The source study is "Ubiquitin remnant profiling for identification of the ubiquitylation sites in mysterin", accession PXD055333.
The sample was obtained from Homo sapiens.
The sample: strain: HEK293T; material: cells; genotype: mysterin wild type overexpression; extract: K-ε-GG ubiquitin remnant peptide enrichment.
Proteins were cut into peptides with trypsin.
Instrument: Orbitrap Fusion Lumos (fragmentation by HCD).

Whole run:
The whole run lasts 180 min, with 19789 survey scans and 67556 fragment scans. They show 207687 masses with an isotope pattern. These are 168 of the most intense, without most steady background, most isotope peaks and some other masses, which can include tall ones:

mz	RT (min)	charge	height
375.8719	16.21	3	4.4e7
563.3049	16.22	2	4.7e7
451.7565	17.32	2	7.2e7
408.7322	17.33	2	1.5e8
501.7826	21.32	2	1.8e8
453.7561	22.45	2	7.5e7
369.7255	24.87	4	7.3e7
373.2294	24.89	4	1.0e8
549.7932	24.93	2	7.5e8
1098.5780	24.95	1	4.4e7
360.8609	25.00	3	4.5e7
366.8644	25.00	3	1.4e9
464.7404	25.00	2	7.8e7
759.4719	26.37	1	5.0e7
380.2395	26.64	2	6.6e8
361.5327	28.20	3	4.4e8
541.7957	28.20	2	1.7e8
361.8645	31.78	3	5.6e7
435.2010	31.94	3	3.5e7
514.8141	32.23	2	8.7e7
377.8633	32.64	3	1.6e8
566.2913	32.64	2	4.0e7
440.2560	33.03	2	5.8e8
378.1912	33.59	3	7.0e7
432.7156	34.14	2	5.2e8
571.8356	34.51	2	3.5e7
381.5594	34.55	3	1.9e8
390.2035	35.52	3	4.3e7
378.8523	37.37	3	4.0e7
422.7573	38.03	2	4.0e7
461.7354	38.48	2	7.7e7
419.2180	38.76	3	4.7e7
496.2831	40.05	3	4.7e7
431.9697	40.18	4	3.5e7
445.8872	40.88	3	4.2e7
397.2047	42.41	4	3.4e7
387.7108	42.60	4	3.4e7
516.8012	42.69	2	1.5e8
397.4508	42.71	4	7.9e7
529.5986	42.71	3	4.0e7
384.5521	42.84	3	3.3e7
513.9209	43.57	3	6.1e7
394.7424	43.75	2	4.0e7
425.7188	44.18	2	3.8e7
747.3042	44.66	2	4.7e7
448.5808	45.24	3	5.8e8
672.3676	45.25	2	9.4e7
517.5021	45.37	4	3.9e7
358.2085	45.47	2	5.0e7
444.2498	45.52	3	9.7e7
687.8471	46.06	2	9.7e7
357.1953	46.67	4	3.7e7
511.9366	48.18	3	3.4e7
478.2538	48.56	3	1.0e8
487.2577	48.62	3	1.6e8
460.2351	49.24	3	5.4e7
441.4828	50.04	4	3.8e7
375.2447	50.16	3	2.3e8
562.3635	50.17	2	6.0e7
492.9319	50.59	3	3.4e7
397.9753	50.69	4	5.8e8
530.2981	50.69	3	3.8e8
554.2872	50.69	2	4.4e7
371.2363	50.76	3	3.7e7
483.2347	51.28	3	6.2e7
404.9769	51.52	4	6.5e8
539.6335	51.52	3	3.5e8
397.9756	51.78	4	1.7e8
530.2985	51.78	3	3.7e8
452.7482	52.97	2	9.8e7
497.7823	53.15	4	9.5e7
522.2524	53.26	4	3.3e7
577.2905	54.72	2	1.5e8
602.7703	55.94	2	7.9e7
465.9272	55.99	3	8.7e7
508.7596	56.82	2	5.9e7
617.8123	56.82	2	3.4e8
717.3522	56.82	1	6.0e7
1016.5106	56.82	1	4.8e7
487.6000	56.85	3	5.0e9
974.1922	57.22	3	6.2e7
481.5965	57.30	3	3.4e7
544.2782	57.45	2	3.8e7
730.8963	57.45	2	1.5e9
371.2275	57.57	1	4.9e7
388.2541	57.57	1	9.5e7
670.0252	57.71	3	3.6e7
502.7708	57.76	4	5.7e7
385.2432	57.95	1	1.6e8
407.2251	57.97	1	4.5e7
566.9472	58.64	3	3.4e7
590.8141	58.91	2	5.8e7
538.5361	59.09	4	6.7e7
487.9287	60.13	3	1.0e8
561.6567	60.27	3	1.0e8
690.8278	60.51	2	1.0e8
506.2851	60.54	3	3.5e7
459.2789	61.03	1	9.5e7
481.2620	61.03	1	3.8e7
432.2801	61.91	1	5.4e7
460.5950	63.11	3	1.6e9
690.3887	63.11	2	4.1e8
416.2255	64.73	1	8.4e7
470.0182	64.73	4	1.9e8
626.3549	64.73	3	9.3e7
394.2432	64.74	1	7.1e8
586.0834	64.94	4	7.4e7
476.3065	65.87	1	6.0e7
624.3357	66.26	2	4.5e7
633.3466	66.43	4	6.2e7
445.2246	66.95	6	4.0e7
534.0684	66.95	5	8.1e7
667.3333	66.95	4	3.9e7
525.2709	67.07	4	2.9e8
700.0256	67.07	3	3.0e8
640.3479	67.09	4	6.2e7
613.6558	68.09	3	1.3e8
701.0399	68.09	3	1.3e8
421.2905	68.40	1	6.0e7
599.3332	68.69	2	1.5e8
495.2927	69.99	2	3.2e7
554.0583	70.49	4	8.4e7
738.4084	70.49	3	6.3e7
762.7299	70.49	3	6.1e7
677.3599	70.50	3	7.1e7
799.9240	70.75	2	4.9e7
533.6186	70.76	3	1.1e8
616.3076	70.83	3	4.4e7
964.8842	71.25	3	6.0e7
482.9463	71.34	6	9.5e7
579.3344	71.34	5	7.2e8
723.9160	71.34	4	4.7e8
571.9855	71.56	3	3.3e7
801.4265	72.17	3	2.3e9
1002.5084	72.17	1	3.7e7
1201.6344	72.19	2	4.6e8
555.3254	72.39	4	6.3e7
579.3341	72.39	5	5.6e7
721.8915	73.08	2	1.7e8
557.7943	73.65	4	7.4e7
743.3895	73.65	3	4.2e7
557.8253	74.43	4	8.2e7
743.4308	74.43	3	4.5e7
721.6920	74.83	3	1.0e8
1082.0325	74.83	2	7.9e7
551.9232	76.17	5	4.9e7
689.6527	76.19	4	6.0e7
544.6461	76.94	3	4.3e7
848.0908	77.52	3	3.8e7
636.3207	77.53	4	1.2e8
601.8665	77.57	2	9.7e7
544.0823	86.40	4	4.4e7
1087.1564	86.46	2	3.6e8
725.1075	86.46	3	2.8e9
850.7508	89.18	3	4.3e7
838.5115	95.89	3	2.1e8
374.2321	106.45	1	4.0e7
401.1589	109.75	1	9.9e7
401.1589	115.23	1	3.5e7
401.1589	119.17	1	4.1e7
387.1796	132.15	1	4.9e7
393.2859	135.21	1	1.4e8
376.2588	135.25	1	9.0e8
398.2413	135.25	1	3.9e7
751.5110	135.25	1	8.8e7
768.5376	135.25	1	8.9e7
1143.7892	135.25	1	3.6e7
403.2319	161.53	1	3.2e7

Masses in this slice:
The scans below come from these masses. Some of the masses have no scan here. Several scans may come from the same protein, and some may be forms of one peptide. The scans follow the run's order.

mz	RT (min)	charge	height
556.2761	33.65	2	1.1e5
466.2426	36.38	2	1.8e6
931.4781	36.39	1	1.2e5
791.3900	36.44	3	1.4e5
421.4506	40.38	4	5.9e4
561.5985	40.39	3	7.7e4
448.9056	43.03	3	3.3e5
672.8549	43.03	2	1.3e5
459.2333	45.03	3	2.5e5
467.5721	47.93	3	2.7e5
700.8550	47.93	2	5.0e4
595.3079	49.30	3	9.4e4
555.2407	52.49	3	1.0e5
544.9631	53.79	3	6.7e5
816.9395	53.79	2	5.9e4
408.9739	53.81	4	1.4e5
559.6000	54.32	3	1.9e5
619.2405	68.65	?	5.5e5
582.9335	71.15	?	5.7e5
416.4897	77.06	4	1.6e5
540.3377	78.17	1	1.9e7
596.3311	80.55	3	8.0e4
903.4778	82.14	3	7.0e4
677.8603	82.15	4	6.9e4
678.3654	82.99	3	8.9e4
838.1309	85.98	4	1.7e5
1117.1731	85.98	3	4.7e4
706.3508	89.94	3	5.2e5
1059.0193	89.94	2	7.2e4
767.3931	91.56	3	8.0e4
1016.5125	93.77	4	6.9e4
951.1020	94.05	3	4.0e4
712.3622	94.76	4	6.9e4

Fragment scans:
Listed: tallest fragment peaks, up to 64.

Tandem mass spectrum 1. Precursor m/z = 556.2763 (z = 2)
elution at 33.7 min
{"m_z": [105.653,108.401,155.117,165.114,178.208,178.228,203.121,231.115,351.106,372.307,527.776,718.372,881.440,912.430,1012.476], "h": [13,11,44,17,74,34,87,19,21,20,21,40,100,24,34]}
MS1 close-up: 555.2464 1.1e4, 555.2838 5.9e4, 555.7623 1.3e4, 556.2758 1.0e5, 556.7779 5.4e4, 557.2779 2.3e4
Peptide matches:
1) VMYEK[GG]EAK	0.70
2) VMYEKEAK[GG]	0.20
The site of the modification is ambiguous.
Fragment ions (first sequence): 718.372 [y5]; 881.440 [y6 +Y]; 1012.476 [y7 +M]; 231.115 [b2 +VM]; 203.121 [a2]

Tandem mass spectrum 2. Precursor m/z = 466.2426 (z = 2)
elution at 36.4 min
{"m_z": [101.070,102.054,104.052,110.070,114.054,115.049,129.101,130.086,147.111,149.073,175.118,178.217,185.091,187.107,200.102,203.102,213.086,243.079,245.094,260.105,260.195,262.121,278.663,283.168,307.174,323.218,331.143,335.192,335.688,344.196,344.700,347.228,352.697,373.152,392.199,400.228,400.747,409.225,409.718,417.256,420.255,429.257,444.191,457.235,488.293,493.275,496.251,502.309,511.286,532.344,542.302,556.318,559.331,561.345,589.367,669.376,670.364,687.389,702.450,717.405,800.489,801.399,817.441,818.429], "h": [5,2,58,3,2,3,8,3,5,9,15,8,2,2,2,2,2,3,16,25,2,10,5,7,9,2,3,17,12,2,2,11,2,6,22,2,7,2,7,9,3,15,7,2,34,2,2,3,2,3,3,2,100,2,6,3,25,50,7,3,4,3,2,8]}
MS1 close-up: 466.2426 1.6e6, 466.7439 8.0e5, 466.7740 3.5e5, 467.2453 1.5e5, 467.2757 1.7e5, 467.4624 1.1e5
Peptide matches:
1) [Acetyl]-AMQAAK[GG]R	0.99
Fragment ions: 175.118 [y1 +R]; 417.256 [y2 +K[GG]]; 488.293 [y3 +A]; 559.331 [y4 +A]; 687.389 [y5 +Q]; 344.196 [y5^2]; 818.429 [y6 +M]; 409.718 [y6^2]; 114.054 [b1 +[Acetyl]-A]; 245.094 [b2 +M]; 373.152 [b3 +Q]; 444.191 [b4 +A]; 400.228 [y2-17]; 542.302 [y4-17]; 670.364 [y5-17]; 335.688 [y5-17^2]; 801.399 [y6-17]; 457.235 [p-18^2]; 200.102 [QA internal]; 260.105 [MQ internal]; 331.143 [MQA internal]; 101.070 [imm. Q]; 104.052 [imm. M]

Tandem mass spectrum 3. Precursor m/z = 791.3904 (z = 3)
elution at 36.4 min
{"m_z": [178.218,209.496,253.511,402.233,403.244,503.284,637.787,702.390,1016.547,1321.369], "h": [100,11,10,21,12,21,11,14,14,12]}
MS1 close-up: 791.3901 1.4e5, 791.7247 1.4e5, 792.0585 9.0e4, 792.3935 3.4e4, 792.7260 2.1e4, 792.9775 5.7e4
Peptide matches:
1) QK[GG]AAQQAASSSGQGQQAQTPTGK	0.60
2) something unlisted	0.40
Fragment ions: 402.233 [y4]; 503.284 [y5 +T]; 702.390 [y7 +AQ]

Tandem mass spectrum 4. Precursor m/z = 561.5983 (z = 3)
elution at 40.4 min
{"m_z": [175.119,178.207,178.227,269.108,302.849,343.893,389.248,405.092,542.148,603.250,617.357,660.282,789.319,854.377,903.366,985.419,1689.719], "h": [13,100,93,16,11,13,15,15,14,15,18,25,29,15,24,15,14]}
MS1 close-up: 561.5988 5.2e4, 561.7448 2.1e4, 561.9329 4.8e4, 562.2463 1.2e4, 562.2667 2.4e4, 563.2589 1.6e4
Peptide matches:
1) MRAEDGENYDIK[GG]K	0.98
Fragment ions: 389.248 [y2 +K[GG]K]; 617.357 [y4 +DI]; 603.250 [b5]; 660.282 [b6 +G]; 789.319 [b7 +E]; 903.366 [b8 +N]

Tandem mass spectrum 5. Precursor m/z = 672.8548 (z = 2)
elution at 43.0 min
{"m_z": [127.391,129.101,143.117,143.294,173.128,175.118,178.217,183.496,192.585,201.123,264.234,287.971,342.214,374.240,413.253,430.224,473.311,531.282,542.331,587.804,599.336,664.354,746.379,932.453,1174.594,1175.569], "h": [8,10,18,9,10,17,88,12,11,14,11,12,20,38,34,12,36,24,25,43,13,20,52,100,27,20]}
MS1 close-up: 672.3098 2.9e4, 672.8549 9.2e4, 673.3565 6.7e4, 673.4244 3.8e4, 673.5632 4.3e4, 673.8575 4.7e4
Peptide matches:
1) AVK[GG]WSQQVER	0.99
Fragment ions: 175.118 [y1 +R]; 531.282 [y4 +QVE]; 746.379 [y6 +SQ]; 932.453 [y7 +W]; 1174.594 [y8 +K[GG]]; 587.804 [y8^2]; 413.253 [b3 +AVK[GG]]; 599.336 [b4 +W]; 143.117 [a2]; 664.354 [p-17^2]; 342.214 [VK[GG] internal]

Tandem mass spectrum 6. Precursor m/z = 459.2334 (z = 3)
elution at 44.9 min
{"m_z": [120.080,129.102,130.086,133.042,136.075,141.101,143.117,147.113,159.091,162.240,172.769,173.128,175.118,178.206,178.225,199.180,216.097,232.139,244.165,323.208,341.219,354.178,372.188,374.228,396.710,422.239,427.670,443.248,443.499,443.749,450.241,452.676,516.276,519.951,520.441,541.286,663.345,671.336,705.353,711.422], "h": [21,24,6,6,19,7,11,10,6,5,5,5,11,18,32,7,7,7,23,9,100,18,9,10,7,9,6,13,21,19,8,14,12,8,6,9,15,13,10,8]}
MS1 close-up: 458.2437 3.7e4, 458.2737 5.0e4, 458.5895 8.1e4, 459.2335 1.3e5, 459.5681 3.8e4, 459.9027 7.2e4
Peptide matches:
1) EK[GG]YGINTDPPK	0.99
Fragment ions: 147.113 [y1 +K]; 244.165 [y2 +P]; 341.219 [y3 +P]; 671.336 [y6 +NTD]; 372.188 [b2 +EK[GG]]; 705.353 [b5 +YGI]; 129.102 [y1-18]; 130.086 [y1-17]; 323.208 [y3-18]; 354.178 [b2-18]; 136.075 [imm. Y]

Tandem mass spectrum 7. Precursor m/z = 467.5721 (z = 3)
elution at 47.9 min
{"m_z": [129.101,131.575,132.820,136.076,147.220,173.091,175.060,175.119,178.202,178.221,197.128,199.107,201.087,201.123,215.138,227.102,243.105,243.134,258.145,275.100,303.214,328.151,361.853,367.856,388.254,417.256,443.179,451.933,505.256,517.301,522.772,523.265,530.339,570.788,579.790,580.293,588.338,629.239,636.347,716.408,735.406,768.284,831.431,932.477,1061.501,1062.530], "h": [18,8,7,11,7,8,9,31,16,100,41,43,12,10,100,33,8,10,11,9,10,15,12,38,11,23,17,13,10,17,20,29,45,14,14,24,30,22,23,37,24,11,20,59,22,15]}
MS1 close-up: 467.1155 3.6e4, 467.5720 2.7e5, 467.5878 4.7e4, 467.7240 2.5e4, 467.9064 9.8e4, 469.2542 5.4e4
Peptide matches:
1) ELPETDADLK[GG]R	0.99
Fragment ions: 175.119 [y1 +R]; 417.256 [y2 +K[GG]]; 530.339 [y3 +L]; 716.408 [y5 +AD]; 831.431 [y6 +D]; 932.477 [y7 +T]; 579.790 [y9^2 +PE]; 243.134 [b2 +EL]; 570.788 [y9-18^2]; 215.138 [a2]; 328.151 [PET internal]; 443.179 [PETD internal]; 629.239 [PETDAD internal]

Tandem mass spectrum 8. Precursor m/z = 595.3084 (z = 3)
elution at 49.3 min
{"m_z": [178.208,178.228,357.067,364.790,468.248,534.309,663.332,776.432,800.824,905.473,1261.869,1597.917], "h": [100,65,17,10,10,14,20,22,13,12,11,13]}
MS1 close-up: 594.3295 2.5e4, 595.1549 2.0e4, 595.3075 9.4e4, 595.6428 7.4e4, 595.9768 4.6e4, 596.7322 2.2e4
Peptide matches:
1) GNTK[GG]HNIEIEYVPR	0.60
2) something unlisted	0.40
Fragment ions: 534.309 [y4]; 776.432 [y6 +IE]; 905.473 [y7 +E]

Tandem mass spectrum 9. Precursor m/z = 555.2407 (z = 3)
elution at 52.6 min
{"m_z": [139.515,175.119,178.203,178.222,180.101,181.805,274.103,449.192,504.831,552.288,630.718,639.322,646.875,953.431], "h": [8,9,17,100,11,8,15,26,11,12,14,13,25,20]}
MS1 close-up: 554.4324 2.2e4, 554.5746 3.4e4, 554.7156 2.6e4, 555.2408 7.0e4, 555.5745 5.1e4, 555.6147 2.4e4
Peptide matches:
1) NAC[Carbamidomethyl]DHLSGFNVC[Carbamidomethyl]NR	0.60
2) something unlisted	0.40
Fragment ions: 175.119 [y1 +R]; 449.192 [y3 +C[Carbamidomethyl]N]; 953.431 [y8]

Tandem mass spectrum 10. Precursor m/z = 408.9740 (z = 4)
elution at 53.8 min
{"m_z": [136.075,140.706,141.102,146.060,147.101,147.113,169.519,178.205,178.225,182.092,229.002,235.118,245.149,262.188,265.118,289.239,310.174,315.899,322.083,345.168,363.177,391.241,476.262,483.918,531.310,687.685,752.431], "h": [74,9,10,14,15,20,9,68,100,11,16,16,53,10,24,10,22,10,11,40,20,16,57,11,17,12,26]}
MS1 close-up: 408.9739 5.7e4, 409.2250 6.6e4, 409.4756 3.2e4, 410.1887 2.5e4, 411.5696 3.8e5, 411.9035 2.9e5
Peptide matches:
1) HPQLLYESK[GG]LYK	0.99
Fragment ions: 147.113 [y1 +K]; 310.174 [y2 +Y]; 752.431 [y5 +SK[GG]L]; 235.118 [b2 +HP]; 363.177 [b3 +Q]; 182.092 [b3^2]; 476.262 [b4 +L]; 345.168 [b3-18]; 136.075 [imm. Y]

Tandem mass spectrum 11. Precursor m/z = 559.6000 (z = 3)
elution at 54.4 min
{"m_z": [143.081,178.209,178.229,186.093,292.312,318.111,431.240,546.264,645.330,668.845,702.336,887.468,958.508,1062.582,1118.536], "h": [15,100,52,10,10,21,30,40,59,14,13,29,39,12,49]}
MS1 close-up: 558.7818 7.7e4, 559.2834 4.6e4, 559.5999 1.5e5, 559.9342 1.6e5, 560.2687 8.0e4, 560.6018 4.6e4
Peptide matches:
1) AAMDAVC[Carbamidomethyl]AK[GG]VDAANR	0.99
Fragment ions: 431.240 [y4]; 546.264 [y5 +D]; 645.330 [y6 +V]; 887.468 [y7 +K[GG]]; 958.508 [y8 +A]; 1118.536 [y9 +C[Carbamidomethyl]]; 702.336 [y12^2 +DAV]; 143.081 [b2 +AA]; 318.111 [AMD internal]

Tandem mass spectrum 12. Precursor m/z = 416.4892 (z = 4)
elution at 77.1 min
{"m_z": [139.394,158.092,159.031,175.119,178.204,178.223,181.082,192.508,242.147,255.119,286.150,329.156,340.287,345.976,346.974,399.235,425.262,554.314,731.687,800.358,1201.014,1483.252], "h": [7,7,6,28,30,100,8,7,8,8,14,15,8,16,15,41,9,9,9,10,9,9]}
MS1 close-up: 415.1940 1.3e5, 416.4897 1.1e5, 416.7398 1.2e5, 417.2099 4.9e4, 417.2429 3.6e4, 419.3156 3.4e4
Peptide matches: unknown

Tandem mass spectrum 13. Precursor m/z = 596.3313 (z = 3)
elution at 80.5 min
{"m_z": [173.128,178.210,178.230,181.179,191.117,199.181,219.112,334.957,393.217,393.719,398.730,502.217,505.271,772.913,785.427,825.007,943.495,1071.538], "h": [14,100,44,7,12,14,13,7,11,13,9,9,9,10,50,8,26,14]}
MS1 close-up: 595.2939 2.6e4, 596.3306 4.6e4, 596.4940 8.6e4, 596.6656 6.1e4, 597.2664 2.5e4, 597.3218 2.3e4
Peptide matches:
1) FALASLLQSAPDVK[GG]GR	0.90
Fragment ions: 785.427 [y6]; 393.217 [y6^2]; 943.495 [y8 +SA]; 219.112 [b2 +FA]; 191.117 [a2]

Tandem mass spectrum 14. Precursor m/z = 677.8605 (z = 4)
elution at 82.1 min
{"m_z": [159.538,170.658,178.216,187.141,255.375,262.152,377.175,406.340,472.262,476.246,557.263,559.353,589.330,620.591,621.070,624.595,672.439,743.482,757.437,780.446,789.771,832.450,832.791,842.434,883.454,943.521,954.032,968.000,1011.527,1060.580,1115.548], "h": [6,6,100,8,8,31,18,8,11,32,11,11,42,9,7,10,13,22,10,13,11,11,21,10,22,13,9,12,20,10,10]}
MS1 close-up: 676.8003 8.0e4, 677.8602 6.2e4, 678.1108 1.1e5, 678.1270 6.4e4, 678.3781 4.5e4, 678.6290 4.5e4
Peptide matches:
1) YQGK[GG]ADAPVALVVHMAPASVLVDSR	0.90
Fragment ions: 262.152 [y2 +SR]; 377.175 [y3 +D]; 476.246 [y4 +V]; 589.330 [y5 +L]; 943.521 [y9]; 472.262 [y9^2]; 1115.548 [b10]; 883.454 [b16^2]

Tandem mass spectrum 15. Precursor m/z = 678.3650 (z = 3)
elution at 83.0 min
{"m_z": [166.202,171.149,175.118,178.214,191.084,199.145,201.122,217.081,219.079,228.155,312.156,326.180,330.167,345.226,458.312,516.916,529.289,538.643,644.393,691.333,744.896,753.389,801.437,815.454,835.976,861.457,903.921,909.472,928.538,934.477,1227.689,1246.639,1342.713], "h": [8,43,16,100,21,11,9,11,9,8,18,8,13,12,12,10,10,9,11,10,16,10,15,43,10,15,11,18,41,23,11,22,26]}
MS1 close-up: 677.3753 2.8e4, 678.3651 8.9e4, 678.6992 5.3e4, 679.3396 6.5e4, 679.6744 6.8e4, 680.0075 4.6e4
Peptide matches:
1) VVDTLYDGK[GG]LGNWLAVR	0.99
Fragment ions: 175.118 [y1 +R]; 345.226 [y3 +AV]; 458.312 [y4 +L]; 644.393 [y5 +W]; 815.454 [y7 +GN]; 928.538 [y8 +L]; 1227.689 [y10 +GK[GG]]; 1342.713 [y11 +D]; 753.389 [y12^2 +Y]; 199.145 [b2 +VV]; 744.896 [y12-17^2]; 801.437 [y13-17^2]; 909.472 [y15-17^2]; 171.149 [a2]; 217.081 [DT internal]; 312.156 [DTL-18 internal]; 330.167 [DTL internal]

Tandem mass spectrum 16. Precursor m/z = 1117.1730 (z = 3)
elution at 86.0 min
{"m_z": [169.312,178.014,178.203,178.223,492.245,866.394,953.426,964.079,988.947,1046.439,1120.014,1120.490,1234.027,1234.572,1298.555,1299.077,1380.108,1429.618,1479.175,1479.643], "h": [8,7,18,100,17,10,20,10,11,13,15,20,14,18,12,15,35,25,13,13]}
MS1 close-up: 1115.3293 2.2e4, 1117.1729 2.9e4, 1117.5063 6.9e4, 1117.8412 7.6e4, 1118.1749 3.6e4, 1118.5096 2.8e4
Peptide matches:
1) GTAYVVYEDIFDAK[GG]NAC[Carbamidomethyl]DHLSGFNVC[Carbamidomethyl]NR	0.90
Fragment ions: 866.394 [y7]; 953.426 [y8 +S]; 988.947 [y16^2]; 1046.439 [y17^2 +D]; 1120.014 [y18^2 +F]; 1234.027 [y20^2 +DI]; 1298.555 [y21^2 +E]; 1380.108 [y22^2 +Y]; 1429.618 [y23^2 +V]; 1479.175 [y24^2 +V]; 492.245 [b5]

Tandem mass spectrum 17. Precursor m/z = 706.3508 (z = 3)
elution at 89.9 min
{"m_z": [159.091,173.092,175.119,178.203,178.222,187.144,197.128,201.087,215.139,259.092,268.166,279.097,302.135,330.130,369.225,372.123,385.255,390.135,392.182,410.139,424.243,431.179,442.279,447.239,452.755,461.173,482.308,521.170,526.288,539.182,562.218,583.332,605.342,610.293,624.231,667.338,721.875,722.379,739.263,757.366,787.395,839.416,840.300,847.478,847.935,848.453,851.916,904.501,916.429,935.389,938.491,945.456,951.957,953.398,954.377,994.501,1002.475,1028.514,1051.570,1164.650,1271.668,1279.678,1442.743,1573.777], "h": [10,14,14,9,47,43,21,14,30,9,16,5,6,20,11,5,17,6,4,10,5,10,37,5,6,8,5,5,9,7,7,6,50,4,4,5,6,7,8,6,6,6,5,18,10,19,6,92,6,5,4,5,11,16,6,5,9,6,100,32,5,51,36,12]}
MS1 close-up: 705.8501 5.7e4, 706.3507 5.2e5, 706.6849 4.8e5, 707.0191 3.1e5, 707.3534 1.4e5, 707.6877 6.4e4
Peptide matches:
1) ITAEEMYDIFGK[GG]YGPIR	0.99
Fragment ions: 175.119 [y1 +R]; 385.255 [y3 +PI]; 442.279 [y4 +G]; 605.342 [y5 +Y]; 847.478 [y6 +K[GG]]; 424.243 [y6^2]; 904.501 [y7 +G]; 452.755 [y7^2]; 1051.570 [y8 +F]; 526.288 [y8^2]; 1164.650 [y9 +I]; 1279.678 [y10 +D]; 1442.743 [y11 +Y]; 721.875 [y11^2]; 1573.777 [y12 +M]; 787.395 [y12^2]; 851.916 [y13^2 +E]; 951.957 [y15^2 +AE]; 1002.475 [y16^2 +T]; 215.139 [b2 +IT]; 953.398 [b8]; 197.128 [b2-18]; 268.166 [b3-18]; 935.389 [b8-18]; 187.144 [a2]; 173.092 [TA internal]; 201.087 [AE internal]; 259.092 [EE internal]; 279.097 [YD internal]; 302.135 [TAE internal]; 330.130 [AEE internal]; 372.123 [EEM-18 internal]; 390.135 [EEM internal]; 392.182 [YDI internal]; 410.139 [MYD internal]; 431.179 [TAEE internal]; 461.173 [AEEM internal]; 539.182 [EMYD internal]; 722.379 [y11^2+i]

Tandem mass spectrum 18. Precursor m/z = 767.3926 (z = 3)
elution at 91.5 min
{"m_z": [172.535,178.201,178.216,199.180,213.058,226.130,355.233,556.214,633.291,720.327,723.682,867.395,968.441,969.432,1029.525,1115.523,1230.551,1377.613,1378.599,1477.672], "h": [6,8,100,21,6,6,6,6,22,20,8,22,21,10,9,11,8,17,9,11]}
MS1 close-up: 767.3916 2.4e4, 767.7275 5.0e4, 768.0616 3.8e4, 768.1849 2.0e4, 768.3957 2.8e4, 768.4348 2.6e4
Peptide matches:
1) ILQNIK[GG]VFDFTFSPEEMK	0.90
Fragment ions: 633.291 [y5]; 720.327 [y6 +S]; 867.395 [y7 +F]; 968.441 [y8 +T]; 1115.523 [y9 +F]; 1230.551 [y10 +D]; 1377.613 [y11 +F]; 355.233 [b3 +ILQ]; 199.180 [a2]

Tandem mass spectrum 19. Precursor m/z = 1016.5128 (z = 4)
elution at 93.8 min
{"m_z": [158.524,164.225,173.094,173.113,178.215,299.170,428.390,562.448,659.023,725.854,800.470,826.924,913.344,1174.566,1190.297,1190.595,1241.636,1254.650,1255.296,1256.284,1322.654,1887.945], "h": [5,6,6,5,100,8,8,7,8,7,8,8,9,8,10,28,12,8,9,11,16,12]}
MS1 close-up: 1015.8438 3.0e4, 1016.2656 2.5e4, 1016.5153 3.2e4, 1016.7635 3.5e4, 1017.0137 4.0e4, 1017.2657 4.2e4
Peptide matches: unidentified

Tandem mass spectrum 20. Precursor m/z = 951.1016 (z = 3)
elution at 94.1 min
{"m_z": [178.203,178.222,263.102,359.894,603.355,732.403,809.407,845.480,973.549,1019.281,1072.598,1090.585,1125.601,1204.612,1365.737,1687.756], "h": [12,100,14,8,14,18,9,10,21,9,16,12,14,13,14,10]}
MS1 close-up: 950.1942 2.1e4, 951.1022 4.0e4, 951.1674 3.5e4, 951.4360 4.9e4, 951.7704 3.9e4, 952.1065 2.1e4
Peptide matches:
1) FDVEC[Carbamidomethyl]GDEVLYC[Carbamidomethyl]YEVQLESK[GG]VR	0.90
Fragment ions: 603.355 [y4]; 732.403 [y5 +E]; 845.480 [y6 +L]; 973.549 [y7 +Q]; 1072.598 [y8 +V]; 263.102 [b2 +FD]

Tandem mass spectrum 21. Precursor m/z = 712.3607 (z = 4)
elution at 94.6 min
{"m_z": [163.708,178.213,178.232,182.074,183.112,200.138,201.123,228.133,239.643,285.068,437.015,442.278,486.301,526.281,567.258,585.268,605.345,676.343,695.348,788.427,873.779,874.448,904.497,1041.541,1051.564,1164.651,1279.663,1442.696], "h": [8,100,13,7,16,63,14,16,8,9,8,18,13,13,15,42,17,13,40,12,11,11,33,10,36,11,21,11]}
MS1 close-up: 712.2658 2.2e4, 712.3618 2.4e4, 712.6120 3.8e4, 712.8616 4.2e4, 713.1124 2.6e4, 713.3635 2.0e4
Peptide matches:
1) NLPYK[GG]ITAEEMYDIFGK[GG]YGPIR	0.35
2) something unlisted	0.65
Fragment ions: 442.278 [y4]; 605.345 [y5 +Y]; 904.497 [y7 +GK[GG]]; 1051.564 [y8 +F]; 526.281 [y8^2]; 1164.651 [y9 +I]; 1279.663 [y10 +D]; 873.779 [y20^3]; 228.133 [b2 +NL]; 200.138 [a2]; 788.427 [PYK[GG]ITA internal]

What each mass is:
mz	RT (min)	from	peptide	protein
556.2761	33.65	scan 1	VMYEK[GG]EAK (site uncertain)	TBCA
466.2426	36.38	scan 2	[Acetyl]-AMQAAK[GG]R	SF3B6
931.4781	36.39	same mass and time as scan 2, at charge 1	[Acetyl]-AMQAAK[GG]R	SF3B6
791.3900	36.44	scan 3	QK[GG]AAQQAASSSGQGQQAQTPTGK (uncertain)	CSNK1A1, if the peptide is right
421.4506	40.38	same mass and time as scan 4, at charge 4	MRAEDGENYDIK[GG]K	TBCA
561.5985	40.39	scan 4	MRAEDGENYDIK[GG]K	TBCA
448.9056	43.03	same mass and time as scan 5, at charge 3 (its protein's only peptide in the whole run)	AVK[GG]WSQQVER	TMEM41B (rests on one peptide)
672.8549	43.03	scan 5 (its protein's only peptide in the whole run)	AVK[GG]WSQQVER	TMEM41B (rests on one peptide)
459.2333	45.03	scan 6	EK[GG]YGINTDPPK	SF3B6
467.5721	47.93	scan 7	ELPETDADLK[GG]R	HPF1 (or a close relative)
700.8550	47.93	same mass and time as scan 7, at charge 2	ELPETDADLK[GG]R	HPF1 (or a close relative)
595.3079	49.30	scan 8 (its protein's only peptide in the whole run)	GNTK[GG]HNIEIEYVPR (uncertain)	LINGO1, if the peptide is right (rests on one peptide)
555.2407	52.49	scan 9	NAC[Carbamidomethyl]DHLSGFNVC[Carbamidomethyl]NR (uncertain)	SF3B6, if the peptide is right
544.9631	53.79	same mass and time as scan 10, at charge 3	HPQLLYESK[GG]LYK	CSNK1A1
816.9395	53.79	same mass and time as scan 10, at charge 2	HPQLLYESK[GG]LYK	CSNK1A1
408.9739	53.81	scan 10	HPQLLYESK[GG]LYK	CSNK1A1
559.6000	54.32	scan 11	AAMDAVC[Carbamidomethyl]AK[GG]VDAANR	NAA40
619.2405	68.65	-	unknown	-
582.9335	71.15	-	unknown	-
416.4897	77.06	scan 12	unknown	-
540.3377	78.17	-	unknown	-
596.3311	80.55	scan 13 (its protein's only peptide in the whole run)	FALASLLQSAPDVK[GG]GR	ZSWIM9 (rests on one peptide)
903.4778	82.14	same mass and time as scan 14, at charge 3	YQGK[GG]ADAPVALVVHMAPASVLVDSR	ELAC2
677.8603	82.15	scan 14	YQGK[GG]ADAPVALVVHMAPASVLVDSR	ELAC2
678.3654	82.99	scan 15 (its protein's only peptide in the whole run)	VVDTLYDGK[GG]LGNWLAVR	TJP2 (rests on one peptide)
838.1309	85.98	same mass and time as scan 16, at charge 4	GTAYVVYEDIFDAK[GG]NAC[Carbamidomethyl]DHLSGFNVC[Carbamidomethyl]NR	SF3B6
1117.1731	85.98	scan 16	GTAYVVYEDIFDAK[GG]NAC[Carbamidomethyl]DHLSGFNVC[Carbamidomethyl]NR	SF3B6
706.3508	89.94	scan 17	ITAEEMYDIFGK[GG]YGPIR	SF3B6
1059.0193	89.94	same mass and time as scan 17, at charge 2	ITAEEMYDIFGK[GG]YGPIR	SF3B6
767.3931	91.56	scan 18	ILQNIK[GG]VFDFTFSPEEMK	AKR1A1
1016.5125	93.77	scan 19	unknown	-
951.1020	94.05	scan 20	FDVEC[Carbamidomethyl]GDEVLYC[Carbamidomethyl]YEVQLESK[GG]VR	NAA40
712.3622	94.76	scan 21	NLPYK[GG]ITAEEMYDIFGK[GG]YGPIR (only a guess)	SF3B6, if the peptide is right

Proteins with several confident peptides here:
- Scans 1 and 4: 2 peptides of Tubulin-specific chaperone A (TBCA, O75347). These scans cover residues 24-31 and 40-52 of its 108 residues.
- Scans 2, 6, 16 and 17: 4 peptides of Splicing factor 3B subunit 6 (SF3B6, Q9Y3B4). These scans cover residues 2-8, 30-46, 58-85 and 115-125 of its 125 residues. Scans 9 and 21 may belong here too.
- Scans 11 and 20: 2 peptides of N-alpha-acetyltransferase 40 (NAA40, Q86UY6). These scans cover residues 20-34 and 126-147 of its 237 residues.